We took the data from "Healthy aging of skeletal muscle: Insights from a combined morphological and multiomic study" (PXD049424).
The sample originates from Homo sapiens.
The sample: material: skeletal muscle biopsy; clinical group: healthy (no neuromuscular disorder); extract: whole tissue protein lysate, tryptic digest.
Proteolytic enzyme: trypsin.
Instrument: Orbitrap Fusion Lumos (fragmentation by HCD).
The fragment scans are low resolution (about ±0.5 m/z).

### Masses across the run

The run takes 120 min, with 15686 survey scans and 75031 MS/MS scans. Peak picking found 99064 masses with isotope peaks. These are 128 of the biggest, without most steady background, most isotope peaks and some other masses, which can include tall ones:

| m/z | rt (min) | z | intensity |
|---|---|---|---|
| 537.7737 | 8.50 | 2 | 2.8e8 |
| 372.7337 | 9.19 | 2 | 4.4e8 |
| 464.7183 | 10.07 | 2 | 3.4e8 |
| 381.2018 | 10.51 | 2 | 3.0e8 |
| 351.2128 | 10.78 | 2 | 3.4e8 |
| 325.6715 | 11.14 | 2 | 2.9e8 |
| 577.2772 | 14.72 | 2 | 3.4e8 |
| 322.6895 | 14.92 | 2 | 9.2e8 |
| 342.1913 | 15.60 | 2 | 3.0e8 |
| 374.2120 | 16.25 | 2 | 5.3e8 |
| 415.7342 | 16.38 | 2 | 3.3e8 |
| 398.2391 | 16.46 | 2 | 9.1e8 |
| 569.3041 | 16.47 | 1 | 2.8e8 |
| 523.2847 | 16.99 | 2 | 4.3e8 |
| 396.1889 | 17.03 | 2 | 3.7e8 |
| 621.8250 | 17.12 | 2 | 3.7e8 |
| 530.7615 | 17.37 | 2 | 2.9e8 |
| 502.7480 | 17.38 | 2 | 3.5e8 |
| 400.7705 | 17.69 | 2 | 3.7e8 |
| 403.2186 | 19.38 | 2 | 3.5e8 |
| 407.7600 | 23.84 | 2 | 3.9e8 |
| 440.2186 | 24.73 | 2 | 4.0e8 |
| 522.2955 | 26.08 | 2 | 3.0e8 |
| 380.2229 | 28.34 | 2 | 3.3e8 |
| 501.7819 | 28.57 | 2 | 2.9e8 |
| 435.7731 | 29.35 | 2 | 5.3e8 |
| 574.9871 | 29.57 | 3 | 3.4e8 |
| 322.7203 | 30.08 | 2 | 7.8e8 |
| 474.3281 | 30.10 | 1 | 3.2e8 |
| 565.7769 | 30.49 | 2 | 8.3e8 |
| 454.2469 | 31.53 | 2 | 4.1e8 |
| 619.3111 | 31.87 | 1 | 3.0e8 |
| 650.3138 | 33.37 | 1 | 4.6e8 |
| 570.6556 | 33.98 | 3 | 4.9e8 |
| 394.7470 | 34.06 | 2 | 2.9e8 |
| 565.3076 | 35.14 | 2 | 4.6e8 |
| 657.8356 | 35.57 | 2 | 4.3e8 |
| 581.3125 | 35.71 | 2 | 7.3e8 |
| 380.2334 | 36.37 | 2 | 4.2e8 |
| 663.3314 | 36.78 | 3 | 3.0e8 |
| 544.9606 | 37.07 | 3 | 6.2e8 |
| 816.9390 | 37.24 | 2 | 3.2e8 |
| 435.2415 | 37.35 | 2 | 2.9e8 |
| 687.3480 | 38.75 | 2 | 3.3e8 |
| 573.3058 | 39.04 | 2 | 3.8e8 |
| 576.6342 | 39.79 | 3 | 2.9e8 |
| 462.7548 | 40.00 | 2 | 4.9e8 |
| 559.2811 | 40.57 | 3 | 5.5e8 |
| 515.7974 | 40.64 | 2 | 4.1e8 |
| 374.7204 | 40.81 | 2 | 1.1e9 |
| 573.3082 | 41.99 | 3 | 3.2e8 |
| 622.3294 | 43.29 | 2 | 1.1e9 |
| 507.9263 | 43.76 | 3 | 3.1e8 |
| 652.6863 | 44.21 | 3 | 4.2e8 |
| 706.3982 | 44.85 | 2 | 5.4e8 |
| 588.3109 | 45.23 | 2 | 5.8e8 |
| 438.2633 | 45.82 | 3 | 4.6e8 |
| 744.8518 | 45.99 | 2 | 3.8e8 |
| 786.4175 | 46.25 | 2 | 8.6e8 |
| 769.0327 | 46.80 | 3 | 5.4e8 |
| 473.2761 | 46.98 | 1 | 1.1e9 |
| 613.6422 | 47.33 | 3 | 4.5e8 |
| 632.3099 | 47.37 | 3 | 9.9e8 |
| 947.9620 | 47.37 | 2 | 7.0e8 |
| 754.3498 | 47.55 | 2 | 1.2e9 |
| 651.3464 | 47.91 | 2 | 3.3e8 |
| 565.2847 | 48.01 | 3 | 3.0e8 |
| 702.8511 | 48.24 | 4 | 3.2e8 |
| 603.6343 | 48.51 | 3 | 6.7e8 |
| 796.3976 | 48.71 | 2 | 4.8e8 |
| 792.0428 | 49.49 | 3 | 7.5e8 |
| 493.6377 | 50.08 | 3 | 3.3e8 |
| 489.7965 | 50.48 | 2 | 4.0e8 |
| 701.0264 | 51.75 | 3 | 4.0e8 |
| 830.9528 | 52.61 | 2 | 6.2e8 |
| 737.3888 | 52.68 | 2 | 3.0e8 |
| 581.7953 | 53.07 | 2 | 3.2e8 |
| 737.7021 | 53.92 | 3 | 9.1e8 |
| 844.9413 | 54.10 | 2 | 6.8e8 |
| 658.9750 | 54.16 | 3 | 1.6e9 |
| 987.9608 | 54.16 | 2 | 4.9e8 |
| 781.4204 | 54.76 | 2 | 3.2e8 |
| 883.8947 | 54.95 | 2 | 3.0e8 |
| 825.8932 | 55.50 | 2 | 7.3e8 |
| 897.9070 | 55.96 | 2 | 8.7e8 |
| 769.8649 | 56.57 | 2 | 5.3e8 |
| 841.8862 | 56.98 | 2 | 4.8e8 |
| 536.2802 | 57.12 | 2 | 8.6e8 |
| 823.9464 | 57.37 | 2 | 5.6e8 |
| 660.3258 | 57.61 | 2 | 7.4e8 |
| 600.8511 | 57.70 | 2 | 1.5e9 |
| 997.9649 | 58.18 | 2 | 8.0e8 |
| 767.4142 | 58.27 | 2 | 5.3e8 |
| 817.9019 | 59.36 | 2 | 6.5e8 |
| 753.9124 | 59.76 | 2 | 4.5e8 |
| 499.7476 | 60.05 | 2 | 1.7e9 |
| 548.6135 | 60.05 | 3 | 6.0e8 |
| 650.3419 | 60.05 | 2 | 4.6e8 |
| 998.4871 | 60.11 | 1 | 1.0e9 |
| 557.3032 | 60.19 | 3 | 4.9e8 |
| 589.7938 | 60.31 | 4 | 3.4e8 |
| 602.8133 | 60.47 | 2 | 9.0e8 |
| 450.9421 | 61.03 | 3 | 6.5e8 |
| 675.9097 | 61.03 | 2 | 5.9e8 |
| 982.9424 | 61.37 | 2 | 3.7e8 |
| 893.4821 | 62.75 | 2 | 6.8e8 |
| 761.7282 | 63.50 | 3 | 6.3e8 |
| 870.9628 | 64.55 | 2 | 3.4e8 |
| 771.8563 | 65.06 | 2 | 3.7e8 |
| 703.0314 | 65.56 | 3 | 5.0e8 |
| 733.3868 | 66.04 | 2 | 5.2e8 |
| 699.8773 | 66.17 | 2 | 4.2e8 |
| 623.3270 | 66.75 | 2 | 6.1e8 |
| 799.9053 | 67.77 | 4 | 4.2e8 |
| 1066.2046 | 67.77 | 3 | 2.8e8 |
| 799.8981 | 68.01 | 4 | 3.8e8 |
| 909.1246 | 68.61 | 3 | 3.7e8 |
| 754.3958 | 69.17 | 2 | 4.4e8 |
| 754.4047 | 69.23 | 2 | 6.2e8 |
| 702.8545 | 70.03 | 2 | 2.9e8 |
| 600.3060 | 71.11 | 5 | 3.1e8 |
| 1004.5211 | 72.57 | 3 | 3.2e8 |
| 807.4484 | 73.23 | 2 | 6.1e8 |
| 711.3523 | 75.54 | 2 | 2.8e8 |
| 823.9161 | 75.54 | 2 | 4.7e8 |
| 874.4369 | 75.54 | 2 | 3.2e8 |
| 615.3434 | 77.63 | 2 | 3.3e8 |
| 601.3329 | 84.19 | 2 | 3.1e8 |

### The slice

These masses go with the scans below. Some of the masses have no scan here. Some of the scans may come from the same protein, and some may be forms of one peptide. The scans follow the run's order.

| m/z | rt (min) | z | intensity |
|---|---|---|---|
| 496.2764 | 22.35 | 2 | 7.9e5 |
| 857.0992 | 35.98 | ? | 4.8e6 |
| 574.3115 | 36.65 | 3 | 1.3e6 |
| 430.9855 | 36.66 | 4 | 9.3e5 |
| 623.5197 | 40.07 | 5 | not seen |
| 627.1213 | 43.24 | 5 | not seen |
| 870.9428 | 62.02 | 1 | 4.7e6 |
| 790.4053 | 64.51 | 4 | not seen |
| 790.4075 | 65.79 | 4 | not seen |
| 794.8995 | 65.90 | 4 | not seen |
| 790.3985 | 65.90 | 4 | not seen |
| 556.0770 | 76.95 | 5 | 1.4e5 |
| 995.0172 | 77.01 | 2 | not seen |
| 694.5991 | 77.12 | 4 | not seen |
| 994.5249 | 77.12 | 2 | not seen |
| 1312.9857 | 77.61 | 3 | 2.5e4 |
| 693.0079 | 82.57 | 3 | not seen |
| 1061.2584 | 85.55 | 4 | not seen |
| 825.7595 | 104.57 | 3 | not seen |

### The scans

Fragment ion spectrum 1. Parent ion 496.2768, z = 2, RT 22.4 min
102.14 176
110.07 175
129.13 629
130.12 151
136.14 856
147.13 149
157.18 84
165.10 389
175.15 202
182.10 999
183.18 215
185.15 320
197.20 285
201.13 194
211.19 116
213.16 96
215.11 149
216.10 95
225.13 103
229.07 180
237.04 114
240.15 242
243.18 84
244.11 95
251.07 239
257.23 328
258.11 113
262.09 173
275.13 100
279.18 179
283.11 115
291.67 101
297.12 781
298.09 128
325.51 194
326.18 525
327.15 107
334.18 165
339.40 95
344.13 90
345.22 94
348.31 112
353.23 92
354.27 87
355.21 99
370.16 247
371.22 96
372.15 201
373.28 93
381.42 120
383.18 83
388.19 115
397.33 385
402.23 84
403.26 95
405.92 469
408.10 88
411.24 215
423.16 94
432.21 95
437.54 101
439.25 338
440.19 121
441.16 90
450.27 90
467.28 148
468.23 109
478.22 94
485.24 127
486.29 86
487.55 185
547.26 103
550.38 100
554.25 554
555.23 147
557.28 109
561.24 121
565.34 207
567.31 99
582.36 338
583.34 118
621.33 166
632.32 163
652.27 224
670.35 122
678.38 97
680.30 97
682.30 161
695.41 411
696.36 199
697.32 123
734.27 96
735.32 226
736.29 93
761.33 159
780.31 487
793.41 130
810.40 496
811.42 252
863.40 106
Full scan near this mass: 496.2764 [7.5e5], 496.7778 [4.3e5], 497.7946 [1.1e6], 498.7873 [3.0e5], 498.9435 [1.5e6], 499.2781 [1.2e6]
Leading candidate: KKPLDIDY (0.99)
Protein: Troponin T, slow skeletal muscle (TNNT1, P13805)
Identified fragments: 136.14 Imm-Y, 182.10 y1, 240.15 b2-NH3, 257.23 b2, 297.12 y2, 326.18 a3, 354.27 b3, 405.92 b7++, 450.27 b4-NH3, 467.28 b4, 487.55 precursor-H2O++, 565.34 b5-NH3, 582.36 b5, 583.34 b5 iso1, 678.38 b6-NH3, 695.41 b6, 696.36 b6 iso1, 735.32 y6, 736.29 y6 iso1, 793.41 b7-NH3, 810.40 b7, 811.42 b7 iso1, 863.40 y7

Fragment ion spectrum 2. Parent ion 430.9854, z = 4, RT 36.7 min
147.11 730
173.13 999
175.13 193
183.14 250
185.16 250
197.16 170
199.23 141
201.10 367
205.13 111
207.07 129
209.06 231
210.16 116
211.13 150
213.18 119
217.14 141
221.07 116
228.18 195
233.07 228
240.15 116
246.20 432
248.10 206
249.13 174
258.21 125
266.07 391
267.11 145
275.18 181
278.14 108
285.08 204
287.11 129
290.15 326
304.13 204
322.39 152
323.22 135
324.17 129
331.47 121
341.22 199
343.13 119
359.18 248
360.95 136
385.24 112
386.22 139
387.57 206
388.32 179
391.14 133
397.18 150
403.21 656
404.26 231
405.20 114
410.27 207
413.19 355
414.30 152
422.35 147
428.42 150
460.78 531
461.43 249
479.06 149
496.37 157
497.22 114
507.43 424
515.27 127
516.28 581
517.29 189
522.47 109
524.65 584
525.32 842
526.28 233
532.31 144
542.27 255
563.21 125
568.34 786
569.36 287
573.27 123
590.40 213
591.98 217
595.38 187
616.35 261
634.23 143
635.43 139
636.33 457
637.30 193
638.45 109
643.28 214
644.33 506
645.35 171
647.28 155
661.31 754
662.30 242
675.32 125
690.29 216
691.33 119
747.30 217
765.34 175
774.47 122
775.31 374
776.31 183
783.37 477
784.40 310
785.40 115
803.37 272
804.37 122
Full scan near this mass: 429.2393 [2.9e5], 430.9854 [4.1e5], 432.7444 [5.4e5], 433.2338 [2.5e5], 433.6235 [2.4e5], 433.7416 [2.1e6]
Leading candidate: KVLSNMGAHFGGYLVK (0.99)
Protein: Troponin T, slow skeletal muscle (TNNT1, P13805)
Identified fragments: 147.11 y1, 211.13 b2-NH3, 228.18 b2, 246.20 y2, 290.15 y5++, 341.22 b3, 359.18 y3, 410.27 b4-H2O, 460.78 y8++, 496.37 y9++, 524.65 y10++, 542.27 b5, 590.40 y11++, 636.33 y6, 637.30 y6 iso1, 647.28 y12++, 783.37 y7, 784.40 y7 iso1

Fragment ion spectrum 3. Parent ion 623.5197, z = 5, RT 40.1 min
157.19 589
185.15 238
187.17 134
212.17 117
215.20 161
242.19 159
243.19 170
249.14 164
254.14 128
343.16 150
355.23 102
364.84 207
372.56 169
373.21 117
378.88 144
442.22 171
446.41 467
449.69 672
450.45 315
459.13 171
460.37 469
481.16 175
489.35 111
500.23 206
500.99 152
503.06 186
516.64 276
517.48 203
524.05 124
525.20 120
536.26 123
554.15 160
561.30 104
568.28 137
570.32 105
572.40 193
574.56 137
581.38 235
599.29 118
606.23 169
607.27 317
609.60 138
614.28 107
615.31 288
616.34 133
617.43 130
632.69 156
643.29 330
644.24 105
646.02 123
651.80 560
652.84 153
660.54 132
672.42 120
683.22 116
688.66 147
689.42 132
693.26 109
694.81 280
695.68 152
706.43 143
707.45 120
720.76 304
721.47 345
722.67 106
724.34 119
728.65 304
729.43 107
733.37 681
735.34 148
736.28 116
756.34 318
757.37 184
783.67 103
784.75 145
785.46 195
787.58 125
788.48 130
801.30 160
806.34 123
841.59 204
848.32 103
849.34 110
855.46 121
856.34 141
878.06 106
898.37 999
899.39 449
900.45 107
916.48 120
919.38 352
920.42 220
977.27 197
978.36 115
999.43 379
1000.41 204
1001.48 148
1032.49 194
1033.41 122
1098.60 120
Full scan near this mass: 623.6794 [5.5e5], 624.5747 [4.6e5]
Leading candidate: ALSD(-h2o)HHIYLEGTLLKPNMVTPGHAC(cam)TQK (0.60) / ALS(-h2o)DHHIYLEGTLLKPNMVTPGHAC(cam)TQK (0.25)
Protein: Fructose-bisphosphate aldolase A (ALDOA, P04075)
Identified fragments, taking the likeliest candidate: 157.19 a2, 378.88 b7++, 449.69 y8++, 460.37 b8++, 536.26 y4, 581.38 b10++, 607.27 y5, 615.31 a6 or y11++, 643.29 b6, 644.24 b6 iso1, 651.80 y18+++, 660.54 b12++, 720.76 y13++, 756.34 b7, 757.37 b7 iso1, 801.30 y7, 841.59 y15++, 898.37 y8, 899.39 y8 iso1, 919.38 b8, 920.42 b8 iso1, 977.27 y18++ or y26+++, 999.43 y9, 1000.41 y9 iso1, 1032.49 b9, 1033.41 b9 iso1, 1098.60 y10

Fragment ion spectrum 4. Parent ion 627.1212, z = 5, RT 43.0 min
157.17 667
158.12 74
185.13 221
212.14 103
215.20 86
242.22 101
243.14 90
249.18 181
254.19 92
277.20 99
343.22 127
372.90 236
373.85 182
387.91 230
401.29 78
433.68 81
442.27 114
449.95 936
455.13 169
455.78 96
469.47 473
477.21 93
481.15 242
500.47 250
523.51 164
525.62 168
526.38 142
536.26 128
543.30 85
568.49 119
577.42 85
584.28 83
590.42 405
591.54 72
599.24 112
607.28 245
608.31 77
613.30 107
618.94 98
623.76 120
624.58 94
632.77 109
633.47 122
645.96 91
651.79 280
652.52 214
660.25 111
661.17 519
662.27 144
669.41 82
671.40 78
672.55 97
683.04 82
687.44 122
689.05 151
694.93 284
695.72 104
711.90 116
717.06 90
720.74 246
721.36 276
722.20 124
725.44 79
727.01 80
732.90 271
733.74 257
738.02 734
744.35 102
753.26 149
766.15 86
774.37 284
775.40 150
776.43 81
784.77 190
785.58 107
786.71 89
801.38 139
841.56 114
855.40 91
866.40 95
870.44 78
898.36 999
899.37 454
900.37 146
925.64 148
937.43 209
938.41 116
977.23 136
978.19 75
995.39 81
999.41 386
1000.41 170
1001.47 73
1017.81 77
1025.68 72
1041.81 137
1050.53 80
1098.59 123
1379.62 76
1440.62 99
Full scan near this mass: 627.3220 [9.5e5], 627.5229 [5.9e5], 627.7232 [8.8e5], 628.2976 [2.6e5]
Leading candidate: ALSDHHIYLEGTLLKPNMVTPGHAC(cam)TQK (0.99)
Protein: Fructose-bisphosphate aldolase A (ALDOA, P04075)
Identified fragments: 157.17 a2, 185.13 b2, 372.90 y6++, 387.91 b7++, 401.29 y7++, 449.95 y8++, 469.47 b8++, 536.26 y4, 590.42 b10++, 607.28 y5, 608.31 y5 iso1, 618.94 b11++, 623.76 precursor-H2O^5, 661.17 b6, 662.27 b6 iso1, 669.41 b12++, 744.35 y6, 774.37 b7, 775.40 b7 iso1, 784.77 y14++, 801.38 y7, 841.56 y15++, 870.44 y23+++, 898.36 y8, 899.37 y8 iso1, 937.43 b8, 938.41 b8 iso1, 977.23 y18++, 999.41 y9, 1000.41 y9 iso1, 1017.81 b18++, 1041.81 y19++, 1050.53 b9, 1440.62 y13

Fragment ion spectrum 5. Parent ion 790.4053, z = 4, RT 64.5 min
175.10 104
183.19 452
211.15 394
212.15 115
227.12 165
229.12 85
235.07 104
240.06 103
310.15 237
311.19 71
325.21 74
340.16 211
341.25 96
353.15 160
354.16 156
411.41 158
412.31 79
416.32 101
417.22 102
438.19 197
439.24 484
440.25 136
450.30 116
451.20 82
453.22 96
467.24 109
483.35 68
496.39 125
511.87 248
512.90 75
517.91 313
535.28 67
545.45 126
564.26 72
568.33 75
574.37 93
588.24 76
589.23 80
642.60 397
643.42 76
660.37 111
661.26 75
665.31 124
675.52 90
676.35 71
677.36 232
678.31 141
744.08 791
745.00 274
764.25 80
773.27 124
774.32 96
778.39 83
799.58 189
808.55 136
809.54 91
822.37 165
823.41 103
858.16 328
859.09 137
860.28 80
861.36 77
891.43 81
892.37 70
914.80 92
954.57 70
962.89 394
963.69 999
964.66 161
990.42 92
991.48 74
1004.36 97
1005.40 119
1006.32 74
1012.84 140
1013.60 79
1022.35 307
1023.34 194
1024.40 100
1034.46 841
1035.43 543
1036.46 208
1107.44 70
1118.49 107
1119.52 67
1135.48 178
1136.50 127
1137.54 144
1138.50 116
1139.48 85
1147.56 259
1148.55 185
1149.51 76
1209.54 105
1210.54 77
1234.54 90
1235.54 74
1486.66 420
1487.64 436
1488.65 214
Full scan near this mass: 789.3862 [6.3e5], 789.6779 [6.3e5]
Leading candidate: YASIC(cam)QQNGIVPIVEPEILPDGDHD(-h2o)LKR (0.65) / YASIC(cam)QQNGIVPIVEPEILPDGD(-h2o)HDLKR (0.20)
Protein: Fructose-bisphosphate aldolase A (ALDOA, P04075) (or a close relative)
Identified fragments, taking the likeliest candidate: 175.10 y1, 235.07 b2, 416.32 y3, 417.22 b4-H2O, 517.91 y9++, 568.33 b10++, 574.37 y10++, 642.60 y17+++, 675.52 y18+++, 744.08 y13++, 808.55 y14++, 822.37 y7, 823.41 y7 iso1, 858.16 y15++, 914.80 y16++, 962.89 y17++, 1004.36 b9-H2O, 1005.40 b9-NH3, 1006.32 b9-NH3 iso1, 1012.84 y18++, 1022.35 b9, 1023.34 b9 iso1, 1034.46 y9, 1035.43 y9 iso1, 1107.44 a10, 1118.49 b10-NH3, 1119.52 b10-NH3 iso1, 1135.48 b10, 1136.50 b10 iso1, 1147.56 y10, 1148.55 y10 iso1, 1234.54 b11, 1235.54 b11 iso1, 1486.66 y13, 1487.64 y13 iso1

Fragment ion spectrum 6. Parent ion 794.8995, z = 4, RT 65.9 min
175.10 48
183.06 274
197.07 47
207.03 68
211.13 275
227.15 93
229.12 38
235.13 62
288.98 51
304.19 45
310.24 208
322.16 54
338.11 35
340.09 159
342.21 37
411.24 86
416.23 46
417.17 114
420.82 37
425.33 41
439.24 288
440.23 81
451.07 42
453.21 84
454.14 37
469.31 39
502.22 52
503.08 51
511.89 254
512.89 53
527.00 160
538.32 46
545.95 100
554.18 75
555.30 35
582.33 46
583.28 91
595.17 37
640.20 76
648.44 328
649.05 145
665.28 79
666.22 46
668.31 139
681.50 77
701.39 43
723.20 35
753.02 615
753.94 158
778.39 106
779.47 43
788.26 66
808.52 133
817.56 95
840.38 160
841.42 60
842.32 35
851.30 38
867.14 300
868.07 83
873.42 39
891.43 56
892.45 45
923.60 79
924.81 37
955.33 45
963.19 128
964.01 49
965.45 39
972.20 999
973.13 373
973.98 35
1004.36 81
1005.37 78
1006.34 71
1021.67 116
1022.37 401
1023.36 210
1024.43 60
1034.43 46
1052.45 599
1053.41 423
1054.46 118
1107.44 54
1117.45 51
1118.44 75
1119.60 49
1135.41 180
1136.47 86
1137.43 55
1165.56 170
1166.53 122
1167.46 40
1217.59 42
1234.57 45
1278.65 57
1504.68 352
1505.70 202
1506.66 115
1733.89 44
Leading candidate: YASIC(cam)QQNGIVPIVEPEILPDGDHDLKR (0.90)
Protein: Fructose-bisphosphate aldolase A (ALDOA, P04075) (or a close relative)
Identified fragments: 175.10 y1, 207.03 a2, 235.13 b2, 322.16 b3, 416.23 y3, 417.17 b4-H2O, 420.82 y7++, 511.89 b9++, 527.00 y9++, 583.28 y10++, 595.17 b5, 648.44 y17+++, 668.31 y5, 723.20 b6, 753.02 y13++, 808.52 y14-H2O++, 817.56 y14++, 840.38 y7, 841.42 y7 iso1, 851.30 b7, 867.14 y15++, 923.60 y16++, 955.33 y8, 963.19 y17-H2O++, 965.45 b8, 972.20 y17++, 1004.36 b9-H2O, 1021.67 y18++, 1022.37 b9, 1023.36 b9 iso1, 1034.43 y9-H2O, 1052.45 y9, 1053.41 y9 iso1, 1107.44 a10, 1117.45 b10-H2O, 1118.44 b10-NH3, 1119.60 b10-NH3 iso1, 1135.41 b10, 1136.47 b10 iso1, 1165.56 y10, 1166.53 y10 iso1, 1217.59 b11-NH3, 1234.57 b11, 1278.65 y11, 1504.68 y13, 1505.70 y13 iso1

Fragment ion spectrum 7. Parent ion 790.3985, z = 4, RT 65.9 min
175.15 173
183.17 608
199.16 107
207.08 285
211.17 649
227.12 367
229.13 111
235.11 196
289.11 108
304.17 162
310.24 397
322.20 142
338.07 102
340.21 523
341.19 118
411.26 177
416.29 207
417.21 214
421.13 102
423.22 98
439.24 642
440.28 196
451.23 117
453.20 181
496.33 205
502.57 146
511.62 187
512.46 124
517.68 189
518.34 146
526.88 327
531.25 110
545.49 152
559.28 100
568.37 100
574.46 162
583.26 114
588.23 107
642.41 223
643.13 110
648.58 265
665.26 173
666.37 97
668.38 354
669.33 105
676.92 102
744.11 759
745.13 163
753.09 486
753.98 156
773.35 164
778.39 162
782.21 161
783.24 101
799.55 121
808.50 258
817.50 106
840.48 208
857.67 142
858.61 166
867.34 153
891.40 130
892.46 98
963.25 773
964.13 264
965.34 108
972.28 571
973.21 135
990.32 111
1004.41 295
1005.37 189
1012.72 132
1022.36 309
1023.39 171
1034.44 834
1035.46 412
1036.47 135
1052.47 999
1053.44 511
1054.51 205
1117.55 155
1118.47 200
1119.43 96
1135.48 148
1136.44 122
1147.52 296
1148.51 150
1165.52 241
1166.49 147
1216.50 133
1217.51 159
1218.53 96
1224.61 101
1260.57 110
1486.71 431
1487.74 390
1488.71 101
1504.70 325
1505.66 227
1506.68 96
Leading candidate: no reliable match

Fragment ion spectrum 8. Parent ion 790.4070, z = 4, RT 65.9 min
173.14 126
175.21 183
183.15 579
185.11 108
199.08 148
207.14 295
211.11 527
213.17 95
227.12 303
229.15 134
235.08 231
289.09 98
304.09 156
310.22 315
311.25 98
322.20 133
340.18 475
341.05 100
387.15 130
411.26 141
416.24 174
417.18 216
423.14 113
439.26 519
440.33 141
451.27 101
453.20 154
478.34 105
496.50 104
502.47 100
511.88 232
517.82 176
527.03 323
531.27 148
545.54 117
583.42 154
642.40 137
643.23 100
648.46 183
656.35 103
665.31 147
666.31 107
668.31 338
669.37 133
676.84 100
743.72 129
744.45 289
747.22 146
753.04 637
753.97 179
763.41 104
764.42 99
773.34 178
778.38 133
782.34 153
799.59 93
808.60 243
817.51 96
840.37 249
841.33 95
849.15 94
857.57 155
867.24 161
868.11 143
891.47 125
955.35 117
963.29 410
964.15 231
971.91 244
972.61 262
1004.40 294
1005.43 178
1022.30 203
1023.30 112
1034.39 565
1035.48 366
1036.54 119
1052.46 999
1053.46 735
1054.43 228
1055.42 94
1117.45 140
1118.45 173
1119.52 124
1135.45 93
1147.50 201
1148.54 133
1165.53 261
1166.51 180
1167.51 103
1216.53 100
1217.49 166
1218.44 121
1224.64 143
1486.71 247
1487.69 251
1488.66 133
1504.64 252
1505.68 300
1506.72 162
Leading candidate: no peptide assigned

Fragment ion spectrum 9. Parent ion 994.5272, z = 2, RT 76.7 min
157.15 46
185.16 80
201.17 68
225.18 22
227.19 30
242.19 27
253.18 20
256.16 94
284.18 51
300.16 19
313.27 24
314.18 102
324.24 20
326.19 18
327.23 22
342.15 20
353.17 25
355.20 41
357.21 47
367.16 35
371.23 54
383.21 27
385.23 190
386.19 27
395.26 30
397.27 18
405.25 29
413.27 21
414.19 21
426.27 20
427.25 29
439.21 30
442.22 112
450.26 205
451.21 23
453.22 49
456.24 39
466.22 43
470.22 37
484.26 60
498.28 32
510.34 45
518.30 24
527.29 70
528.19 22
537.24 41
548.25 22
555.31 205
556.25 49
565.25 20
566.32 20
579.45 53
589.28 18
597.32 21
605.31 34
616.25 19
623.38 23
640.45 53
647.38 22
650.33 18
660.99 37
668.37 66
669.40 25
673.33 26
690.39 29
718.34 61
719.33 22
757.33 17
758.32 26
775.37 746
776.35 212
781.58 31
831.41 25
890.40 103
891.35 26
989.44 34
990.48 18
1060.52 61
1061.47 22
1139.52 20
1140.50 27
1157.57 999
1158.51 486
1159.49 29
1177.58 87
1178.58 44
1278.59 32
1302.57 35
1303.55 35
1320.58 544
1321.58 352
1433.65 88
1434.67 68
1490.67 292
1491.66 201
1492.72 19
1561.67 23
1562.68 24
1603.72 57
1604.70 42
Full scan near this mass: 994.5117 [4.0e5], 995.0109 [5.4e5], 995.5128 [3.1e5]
Leading candidate: AIAELGIYPAVDPLDSTSR (0.90)
Protein: ATP synthase F(1) complex subunit beta, mitochondrial (ATP5F1B, P06576)
Identified fragments: 185.16 b2, 256.16 b3, 357.21 a4, 367.16 b4-H2O, 385.23 b4, 386.19 b4 iso1, 450.26 y4, 451.21 y4 iso1, 470.22 a5, 498.28 b5, 527.29 a6, 537.24 b6-H2O, 548.25 y5-NH3, 555.31 b6, 556.25 b6 iso1, 565.25 y5, 640.45 a7, 650.33 b7-H2O, 668.37 b7, 669.40 b7 iso1, 757.33 y7-H2O, 758.32 y7-NH3, 775.37 y7, 776.35 y7 iso1, 831.41 b8, 890.40 y8, 891.35 y8 iso1, 989.44 y9, 990.48 y9 iso1, 1060.52 y10, 1061.47 y10 iso1, 1139.52 y11-H2O, 1140.50 y11-NH3, 1157.57 y11, 1158.51 y11 iso1, 1302.57 y12-H2O, 1320.58 y12, 1321.58 y12 iso1, 1433.65 y13, 1434.67 y13 iso1, 1490.67 y14, 1491.66 y14 iso1, 1603.72 y15, 1604.70 y15 iso1

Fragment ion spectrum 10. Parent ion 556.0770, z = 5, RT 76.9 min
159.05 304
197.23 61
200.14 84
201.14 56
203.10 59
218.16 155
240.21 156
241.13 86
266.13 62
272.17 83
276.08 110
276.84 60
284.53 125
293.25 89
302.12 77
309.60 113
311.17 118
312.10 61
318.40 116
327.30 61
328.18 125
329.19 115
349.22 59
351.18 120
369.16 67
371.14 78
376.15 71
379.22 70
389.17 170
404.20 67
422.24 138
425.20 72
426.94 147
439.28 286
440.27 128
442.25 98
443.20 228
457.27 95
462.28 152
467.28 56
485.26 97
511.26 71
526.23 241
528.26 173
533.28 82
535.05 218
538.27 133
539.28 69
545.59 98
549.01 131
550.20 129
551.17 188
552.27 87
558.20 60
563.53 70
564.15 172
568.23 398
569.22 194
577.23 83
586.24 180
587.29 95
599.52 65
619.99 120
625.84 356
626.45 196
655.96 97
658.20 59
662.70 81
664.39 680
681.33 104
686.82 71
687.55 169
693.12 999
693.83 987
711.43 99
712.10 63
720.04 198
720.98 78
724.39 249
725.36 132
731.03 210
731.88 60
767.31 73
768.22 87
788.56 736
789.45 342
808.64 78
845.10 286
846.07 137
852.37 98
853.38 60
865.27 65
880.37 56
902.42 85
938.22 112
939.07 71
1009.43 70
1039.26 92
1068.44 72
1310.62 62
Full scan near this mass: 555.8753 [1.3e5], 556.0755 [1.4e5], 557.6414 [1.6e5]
Leading candidate: EKAQELSDWIHQLESEKFDLMAK as its M+1 isotope (0.70) / EKAQELSDWIHQ(deam)LESEKFDLMAK (0.10)
Protein: Troponin T, slow skeletal muscle (TNNT1, P13805), if the peptide is right
Identified fragments, taking the likeliest candidate: 159.05 Imm-W, 200.14 y2-H2O, 218.16 y2, 240.21 b2-H2O, 311.17 b3-H2O, 349.22 y3, 426.94 y7++, 439.28 b4-H2O, 457.27 b4, 462.28 y4, 568.23 b5-H2O, 569.22 b5-H2O iso1, 577.23 y5, 586.24 b5, 599.52 y10++, 625.84 y15+++, 655.96 y11++, 664.39 y16+++, 681.33 b6-H2O, 693.12 y17+++, 720.04 y12++, 724.39 y6, 725.36 y6 iso1, 731.03 y18+++, 788.56 y13++, 845.10 y14++, 852.37 y7, 853.38 y7 iso1, 938.22 y15++, 1039.26 y17++, 1068.44 y9, 1310.62 y11

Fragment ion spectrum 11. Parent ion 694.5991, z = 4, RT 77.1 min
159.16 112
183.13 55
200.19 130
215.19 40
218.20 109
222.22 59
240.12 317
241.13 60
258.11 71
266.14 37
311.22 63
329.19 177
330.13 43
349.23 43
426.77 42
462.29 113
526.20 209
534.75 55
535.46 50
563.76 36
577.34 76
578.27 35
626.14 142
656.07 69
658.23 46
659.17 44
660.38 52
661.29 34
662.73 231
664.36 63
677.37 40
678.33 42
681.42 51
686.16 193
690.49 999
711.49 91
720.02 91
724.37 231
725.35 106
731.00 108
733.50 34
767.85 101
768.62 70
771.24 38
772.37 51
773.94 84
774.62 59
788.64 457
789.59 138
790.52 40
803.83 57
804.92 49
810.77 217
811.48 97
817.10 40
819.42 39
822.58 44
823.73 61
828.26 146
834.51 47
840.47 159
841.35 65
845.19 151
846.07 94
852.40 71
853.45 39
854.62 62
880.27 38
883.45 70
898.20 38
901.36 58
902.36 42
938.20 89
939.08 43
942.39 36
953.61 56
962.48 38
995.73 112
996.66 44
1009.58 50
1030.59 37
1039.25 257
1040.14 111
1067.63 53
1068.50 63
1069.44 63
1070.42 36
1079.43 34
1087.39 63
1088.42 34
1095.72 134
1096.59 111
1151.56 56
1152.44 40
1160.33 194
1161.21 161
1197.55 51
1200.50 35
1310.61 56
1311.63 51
Leading candidate: EKAQELSDWIHQLESEKFDLMAK (0.99)
Protein: Troponin T, slow skeletal muscle (TNNT1, P13805)
Identified fragments: 159.16 Imm-W, 200.19 y2-H2O, 218.20 y2, 240.12 b2-H2O, 258.11 b2, 311.22 b3-H2O, 329.19 b3, 349.23 y3, 462.29 y4, 526.20 y13+++, 577.34 y5, 578.27 y5 iso1, 656.07 y11++, 681.42 b6-H2O, 690.49 precursor-H2O++++, 720.02 y12++, 724.37 y6, 725.35 y6 iso1, 731.00 y18+++, 733.50 b12++, 773.94 y19+++, 788.64 y13++, 840.47 y21+++, 845.19 y14++, 852.40 y7, 853.45 y7 iso1, 854.62 b14++, 883.45 b8-H2O, 901.36 b8, 902.36 b8 iso1, 938.20 y15++, 962.48 b16++, 995.73 y16++, 1039.25 y17++, 1068.50 y9, 1095.72 y18++, 1160.33 y19++, 1197.55 y10, 1200.50 b10, 1310.61 y11, 1311.63 y11 iso1

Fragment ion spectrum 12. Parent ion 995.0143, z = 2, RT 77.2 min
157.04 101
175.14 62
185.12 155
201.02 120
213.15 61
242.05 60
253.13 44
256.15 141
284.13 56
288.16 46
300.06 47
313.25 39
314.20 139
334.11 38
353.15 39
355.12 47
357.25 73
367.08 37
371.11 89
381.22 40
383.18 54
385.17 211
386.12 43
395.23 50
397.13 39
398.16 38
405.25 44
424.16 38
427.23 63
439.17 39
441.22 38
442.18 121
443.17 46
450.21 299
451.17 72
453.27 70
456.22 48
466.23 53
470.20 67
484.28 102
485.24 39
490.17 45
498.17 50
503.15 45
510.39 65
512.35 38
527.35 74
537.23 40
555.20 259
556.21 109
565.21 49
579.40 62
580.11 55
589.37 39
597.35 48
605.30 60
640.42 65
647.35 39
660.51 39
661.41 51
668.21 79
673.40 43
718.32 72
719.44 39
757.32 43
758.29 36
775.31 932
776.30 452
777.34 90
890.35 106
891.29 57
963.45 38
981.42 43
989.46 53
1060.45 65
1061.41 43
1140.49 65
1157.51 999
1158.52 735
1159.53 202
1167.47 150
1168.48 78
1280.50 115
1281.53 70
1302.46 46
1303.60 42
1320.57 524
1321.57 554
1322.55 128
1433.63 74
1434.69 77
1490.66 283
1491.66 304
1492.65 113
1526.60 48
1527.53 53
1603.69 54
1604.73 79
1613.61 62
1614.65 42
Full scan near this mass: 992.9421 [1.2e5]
Leading candidate: AIAELGIYPAVDPLDSTSR as its M+1 isotope (0.80)
Protein: ATP synthase F(1) complex subunit beta, mitochondrial (ATP5F1B, P06576), if the peptide is right
Identified fragments: 157.04 a2 or y1-H2O, 175.14 y1, 185.12 b2, 256.15 b3, 367.08 b4-H2O, 385.17 b4, 386.12 b4 iso1, 450.21 y4, 451.17 y4 iso1, 470.20 a5, 498.17 b5, 527.35 a6, 537.23 b6-H2O, 555.20 b6, 556.21 b6 iso1, 565.21 y5, 640.42 a7, 757.32 y7-H2O, 775.31 y7, 776.30 y7 iso1, 890.35 y8, 891.29 y8 iso1, 981.42 b10-H2O, 989.46 y9, 1060.45 y10, 1061.41 y10 iso1, 1140.49 y11-NH3, 1157.51 y11, 1158.52 y11 iso1, 1320.57 y12, 1433.63 y13, 1434.69 y13 iso1, 1490.66 y14, 1491.66 y14 iso1, 1603.69 y15

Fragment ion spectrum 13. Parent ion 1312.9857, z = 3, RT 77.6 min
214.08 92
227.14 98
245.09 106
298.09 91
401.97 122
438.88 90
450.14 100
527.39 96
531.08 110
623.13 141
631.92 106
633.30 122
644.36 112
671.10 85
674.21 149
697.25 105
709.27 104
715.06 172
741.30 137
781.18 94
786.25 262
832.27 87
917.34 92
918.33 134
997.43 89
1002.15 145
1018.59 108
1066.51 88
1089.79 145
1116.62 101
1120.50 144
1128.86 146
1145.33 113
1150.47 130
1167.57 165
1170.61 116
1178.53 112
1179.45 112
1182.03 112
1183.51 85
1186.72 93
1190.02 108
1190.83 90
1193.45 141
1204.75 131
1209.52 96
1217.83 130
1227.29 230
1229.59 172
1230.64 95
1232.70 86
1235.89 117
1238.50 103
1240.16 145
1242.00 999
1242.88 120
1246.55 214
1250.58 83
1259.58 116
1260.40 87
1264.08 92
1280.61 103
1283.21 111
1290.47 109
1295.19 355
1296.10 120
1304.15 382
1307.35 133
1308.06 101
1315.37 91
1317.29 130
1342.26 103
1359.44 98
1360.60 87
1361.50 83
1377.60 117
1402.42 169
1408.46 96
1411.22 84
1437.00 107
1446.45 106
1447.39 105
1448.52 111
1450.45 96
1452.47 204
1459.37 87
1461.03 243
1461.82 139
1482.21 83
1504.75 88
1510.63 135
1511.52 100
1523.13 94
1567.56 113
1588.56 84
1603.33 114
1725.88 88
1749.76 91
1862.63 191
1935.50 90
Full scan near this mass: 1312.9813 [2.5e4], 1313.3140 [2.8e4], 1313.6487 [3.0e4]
Leading candidate: C(cam)DVLWEDFHQKLVDGSLLTLDTYLGQFPDIKN(deam)R (0.30)
Protein: Amphiphysin (AMPH, P49418), if the peptide is right
Identified fragments: 531.08 y4, 674.21 b5, 917.34 b23+++, 918.33 b7, 1018.59 y8, 1128.86 b19++, 1170.61 y10-H2O, 1183.51 y21++, 1240.16 y22++, 1295.19 y23-H2O++, 1304.15 y23++, 1437.00 y25++, 1510.63 y26++, 1567.56 y13

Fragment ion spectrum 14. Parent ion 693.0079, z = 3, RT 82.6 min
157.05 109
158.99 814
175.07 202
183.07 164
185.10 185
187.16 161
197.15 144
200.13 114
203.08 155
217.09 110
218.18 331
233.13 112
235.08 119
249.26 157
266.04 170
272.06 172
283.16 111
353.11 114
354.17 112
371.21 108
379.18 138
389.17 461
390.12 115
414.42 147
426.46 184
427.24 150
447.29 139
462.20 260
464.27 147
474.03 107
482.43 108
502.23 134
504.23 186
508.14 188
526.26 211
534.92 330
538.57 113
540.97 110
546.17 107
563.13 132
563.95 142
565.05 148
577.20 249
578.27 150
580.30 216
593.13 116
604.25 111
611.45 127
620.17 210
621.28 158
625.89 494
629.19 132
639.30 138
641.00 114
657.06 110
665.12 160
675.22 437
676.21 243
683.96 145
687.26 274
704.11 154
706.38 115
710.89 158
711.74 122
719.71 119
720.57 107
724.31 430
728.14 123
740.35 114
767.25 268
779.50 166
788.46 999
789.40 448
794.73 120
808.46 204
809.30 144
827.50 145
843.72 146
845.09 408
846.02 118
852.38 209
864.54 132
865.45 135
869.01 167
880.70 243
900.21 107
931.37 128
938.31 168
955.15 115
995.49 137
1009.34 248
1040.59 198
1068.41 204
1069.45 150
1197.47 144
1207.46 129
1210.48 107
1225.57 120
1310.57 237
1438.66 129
Against scan 11, this peptide measures about 698.37 Da lighter. Recurring here: scan 11's y7, y9, y10, y11, y12++, y13++, y14++ and y16++. Shifted by that mass: that scan's b8 to 203.08 (b2 here), b10 to 502.23 (b4 here).
Leading candidate: SDWIHQLESEKFDLMAK (0.99)
Protein: Troponin T, slow skeletal muscle (TNNT1, P13805)
Identified fragments: 158.99 Imm-W, 175.07 a2 or y3++, 203.08 b2, 218.18 y2, 389.17 b3, 390.12 b3 iso1, 462.20 y4, 502.23 b4, 534.92 y9++, 577.20 y5, 625.89 y15+++, 639.30 b5, 687.26 precursor-H2O+++, 719.71 y12++, 724.31 y6, 767.25 b6, 788.46 y13++, 808.46 b13++, 845.09 y14++, 852.38 y7, 995.49 y16++, 1009.34 b8, 1068.41 y9, 1069.45 y9 iso1, 1197.47 y10, 1207.46 b10-H2O, 1310.57 y11, 1438.66 y12

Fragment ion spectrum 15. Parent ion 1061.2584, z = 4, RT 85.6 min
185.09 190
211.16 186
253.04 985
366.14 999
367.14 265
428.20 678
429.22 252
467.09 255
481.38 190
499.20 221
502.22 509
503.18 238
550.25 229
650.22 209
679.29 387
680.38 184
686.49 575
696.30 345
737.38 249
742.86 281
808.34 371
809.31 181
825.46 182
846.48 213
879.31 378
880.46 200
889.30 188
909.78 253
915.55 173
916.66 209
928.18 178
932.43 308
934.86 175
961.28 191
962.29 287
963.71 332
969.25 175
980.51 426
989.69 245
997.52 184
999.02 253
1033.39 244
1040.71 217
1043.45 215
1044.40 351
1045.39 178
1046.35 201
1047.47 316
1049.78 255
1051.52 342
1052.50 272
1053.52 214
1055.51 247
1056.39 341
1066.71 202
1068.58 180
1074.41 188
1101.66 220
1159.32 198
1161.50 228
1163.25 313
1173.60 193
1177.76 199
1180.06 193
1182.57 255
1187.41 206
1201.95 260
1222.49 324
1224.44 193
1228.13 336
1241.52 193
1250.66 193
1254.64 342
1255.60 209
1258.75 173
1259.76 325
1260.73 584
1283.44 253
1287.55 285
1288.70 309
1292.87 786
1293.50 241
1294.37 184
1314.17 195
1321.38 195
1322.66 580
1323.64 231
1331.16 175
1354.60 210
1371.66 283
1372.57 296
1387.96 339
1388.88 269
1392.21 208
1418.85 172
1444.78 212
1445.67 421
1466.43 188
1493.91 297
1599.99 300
Leading candidate: DHLPPPEEEPLVLMCGPPPMIQYACLPNLDHVGHPTER (0.99)
Protein: NADH-cytochrome b5 reductase 3 (CYB5R3, P00387)
Identified fragments: 253.04 b2, 366.14 b3, 367.14 b3 iso1, 502.22 y4, 679.29 y6-NH3, 680.38 y6-NH3 iso1, 686.49 y12++, 696.30 y6, 742.86 y13++, 879.31 b16++, 928.18 b17++, 932.43 y8, 963.71 y26+++, 1044.40 b9, 1045.39 b9 iso1, 1047.47 y9, 1254.64 b11, 1255.60 b11 iso1, 1260.73 y34+++, 1292.87 b23++ or y35+++, 1354.60 y12-NH3, 1371.66 y12, 1372.57 y12 iso1, 1445.67 y26++, 1599.99 y29++

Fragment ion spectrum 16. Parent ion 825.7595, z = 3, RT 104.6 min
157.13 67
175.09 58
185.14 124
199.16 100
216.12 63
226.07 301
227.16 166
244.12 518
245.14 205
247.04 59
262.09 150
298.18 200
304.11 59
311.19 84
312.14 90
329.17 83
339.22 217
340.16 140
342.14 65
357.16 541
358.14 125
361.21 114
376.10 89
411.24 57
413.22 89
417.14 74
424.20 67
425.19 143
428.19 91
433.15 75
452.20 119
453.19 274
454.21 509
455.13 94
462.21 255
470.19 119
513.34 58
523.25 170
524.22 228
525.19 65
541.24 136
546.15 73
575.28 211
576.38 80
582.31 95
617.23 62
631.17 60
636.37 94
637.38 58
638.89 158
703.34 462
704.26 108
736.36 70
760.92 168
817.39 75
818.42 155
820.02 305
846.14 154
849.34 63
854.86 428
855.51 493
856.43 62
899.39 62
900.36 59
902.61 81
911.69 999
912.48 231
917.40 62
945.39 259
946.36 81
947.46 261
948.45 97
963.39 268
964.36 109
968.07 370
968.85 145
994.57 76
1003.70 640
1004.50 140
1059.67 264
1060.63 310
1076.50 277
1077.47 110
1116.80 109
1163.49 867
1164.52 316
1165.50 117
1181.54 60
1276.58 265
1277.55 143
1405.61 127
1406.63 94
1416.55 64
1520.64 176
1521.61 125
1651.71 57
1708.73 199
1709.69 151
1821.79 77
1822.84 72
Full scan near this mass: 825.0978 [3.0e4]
Leading candidate: QDIIAILGMDELSEEDKLTVSR (0.99)
Protein: ATP synthase F(1) complex subunit beta, mitochondrial (ATP5F1B, P06576)
Identified fragments: 157.13 y1-H2O, 175.09 y1, 216.12 a2, 226.07 b2-H2O, 244.12 b2, 262.09 y2, 329.17 a3, 357.16 b3, 358.14 b3 iso1, 361.21 y3, 452.20 b4-H2O, 453.19 b4-NH3, 462.21 y4, 470.19 b4, 513.34 a5, 523.25 b5-H2O, 524.22 b5-NH3, 525.19 b5-NH3 iso1, 541.24 b5, 575.28 y5, 576.38 y5 iso1, 582.31 y10++, 636.37 b6-H2O, 638.89 y11++, 703.34 y6 or y12++, 760.92 y13++, 817.39 y14-H2O++, 818.42 y7, 820.02 precursor-H2O+++, 854.86 y15++, 902.61 y16-H2O++, 911.69 y16++, 947.46 y8, 948.45 y8 iso1, 968.07 y17++, 994.57 y18-H2O++, 1003.70 y18++, 1076.50 y9, 1077.47 y9 iso1, 1116.80 y20++, 1163.49 y10, 1164.52 y10 iso1, 1181.54 b11-H2O, 1276.58 y11, 1277.55 y11 iso1, 1405.61 y12, 1406.63 y12 iso1, 1520.64 y13, 1521.61 y13 iso1, 1651.71 y14, 1708.73 y15, 1709.69 y15 iso1, 1821.79 y16, 1822.84 y16 iso1

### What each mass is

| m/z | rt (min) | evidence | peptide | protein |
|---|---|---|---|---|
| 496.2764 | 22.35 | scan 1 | KKPLDIDY | TNNT1 |
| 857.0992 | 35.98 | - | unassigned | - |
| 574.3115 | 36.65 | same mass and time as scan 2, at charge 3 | KVLSNMGAHFGGYLVK | TNNT1 |
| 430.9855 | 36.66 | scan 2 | KVLSNMGAHFGGYLVK | TNNT1 |
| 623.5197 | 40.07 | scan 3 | ALSD(-h2o)HHIYLEGTLLKPNMVTPGHAC(cam)TQK (site uncertain) | ALDOA |
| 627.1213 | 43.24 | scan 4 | ALSDHHIYLEGTLLKPNMVTPGHAC(cam)TQK | ALDOA |
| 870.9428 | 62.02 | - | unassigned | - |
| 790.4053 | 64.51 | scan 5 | YASIC(cam)QQNGIVPIVEPEILPDGDHD(-h2o)LKR (site uncertain) | ALDOA (or a close relative) |
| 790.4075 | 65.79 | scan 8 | unassigned | - |
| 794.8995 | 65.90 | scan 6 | YASIC(cam)QQNGIVPIVEPEILPDGDHDLKR | ALDOA (or a close relative) |
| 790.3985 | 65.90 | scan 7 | unassigned | - |
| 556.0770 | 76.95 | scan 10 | EKAQELSDWIHQLESEKFDLMAK as its M+1 isotope (uncertain) | TNNT1, if the peptide is right |
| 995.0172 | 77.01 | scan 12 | AIAELGIYPAVDPLDSTSR as its M+1 isotope (uncertain) | ATP5F1B, if the peptide is right |
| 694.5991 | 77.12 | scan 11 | EKAQELSDWIHQLESEKFDLMAK | TNNT1 |
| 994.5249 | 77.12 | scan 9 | AIAELGIYPAVDPLDSTSR | ATP5F1B |
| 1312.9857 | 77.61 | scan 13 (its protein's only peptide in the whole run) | C(cam)DVLWEDFHQKLVDGSLLTLDTYLGQFPDIKN(deam)R (only a guess) | AMPH, if the peptide is right (rests on one peptide) |
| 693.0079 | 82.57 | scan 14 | SDWIHQLESEKFDLMAK | TNNT1 |
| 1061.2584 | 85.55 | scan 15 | DHLPPPEEEPLVLMCGPPPMIQYACLPNLDHVGHPTER | CYB5R3 |
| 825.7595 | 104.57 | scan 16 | QDIIAILGMDELSEEDKLTVSR | ATP5F1B |

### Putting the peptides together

- Scans 1, 2, 11 and 14: 4 peptides of Troponin T, slow skeletal muscle (TNNT1, P13805). These scans cover residues 152-167, 190-197 and 221-243 of its 278 residues. Scan 10 may belong here too.
- Scans 3, 4, 5 and 6: 2 peptides of Fructose-bisphosphate aldolase A (ALDOA, P04075). These scans cover residues 174-201 and 216-243 of its 364 residues. 1 of the peptides could also come from a close relative.
- Scans 9 and 16: 2 peptides of ATP synthase F(1) complex subunit beta, mitochondrial (ATP5F1B, P06576). These scans cover residues 388-406 and 435-456 of its 529 residues. Scan 12 may belong here too.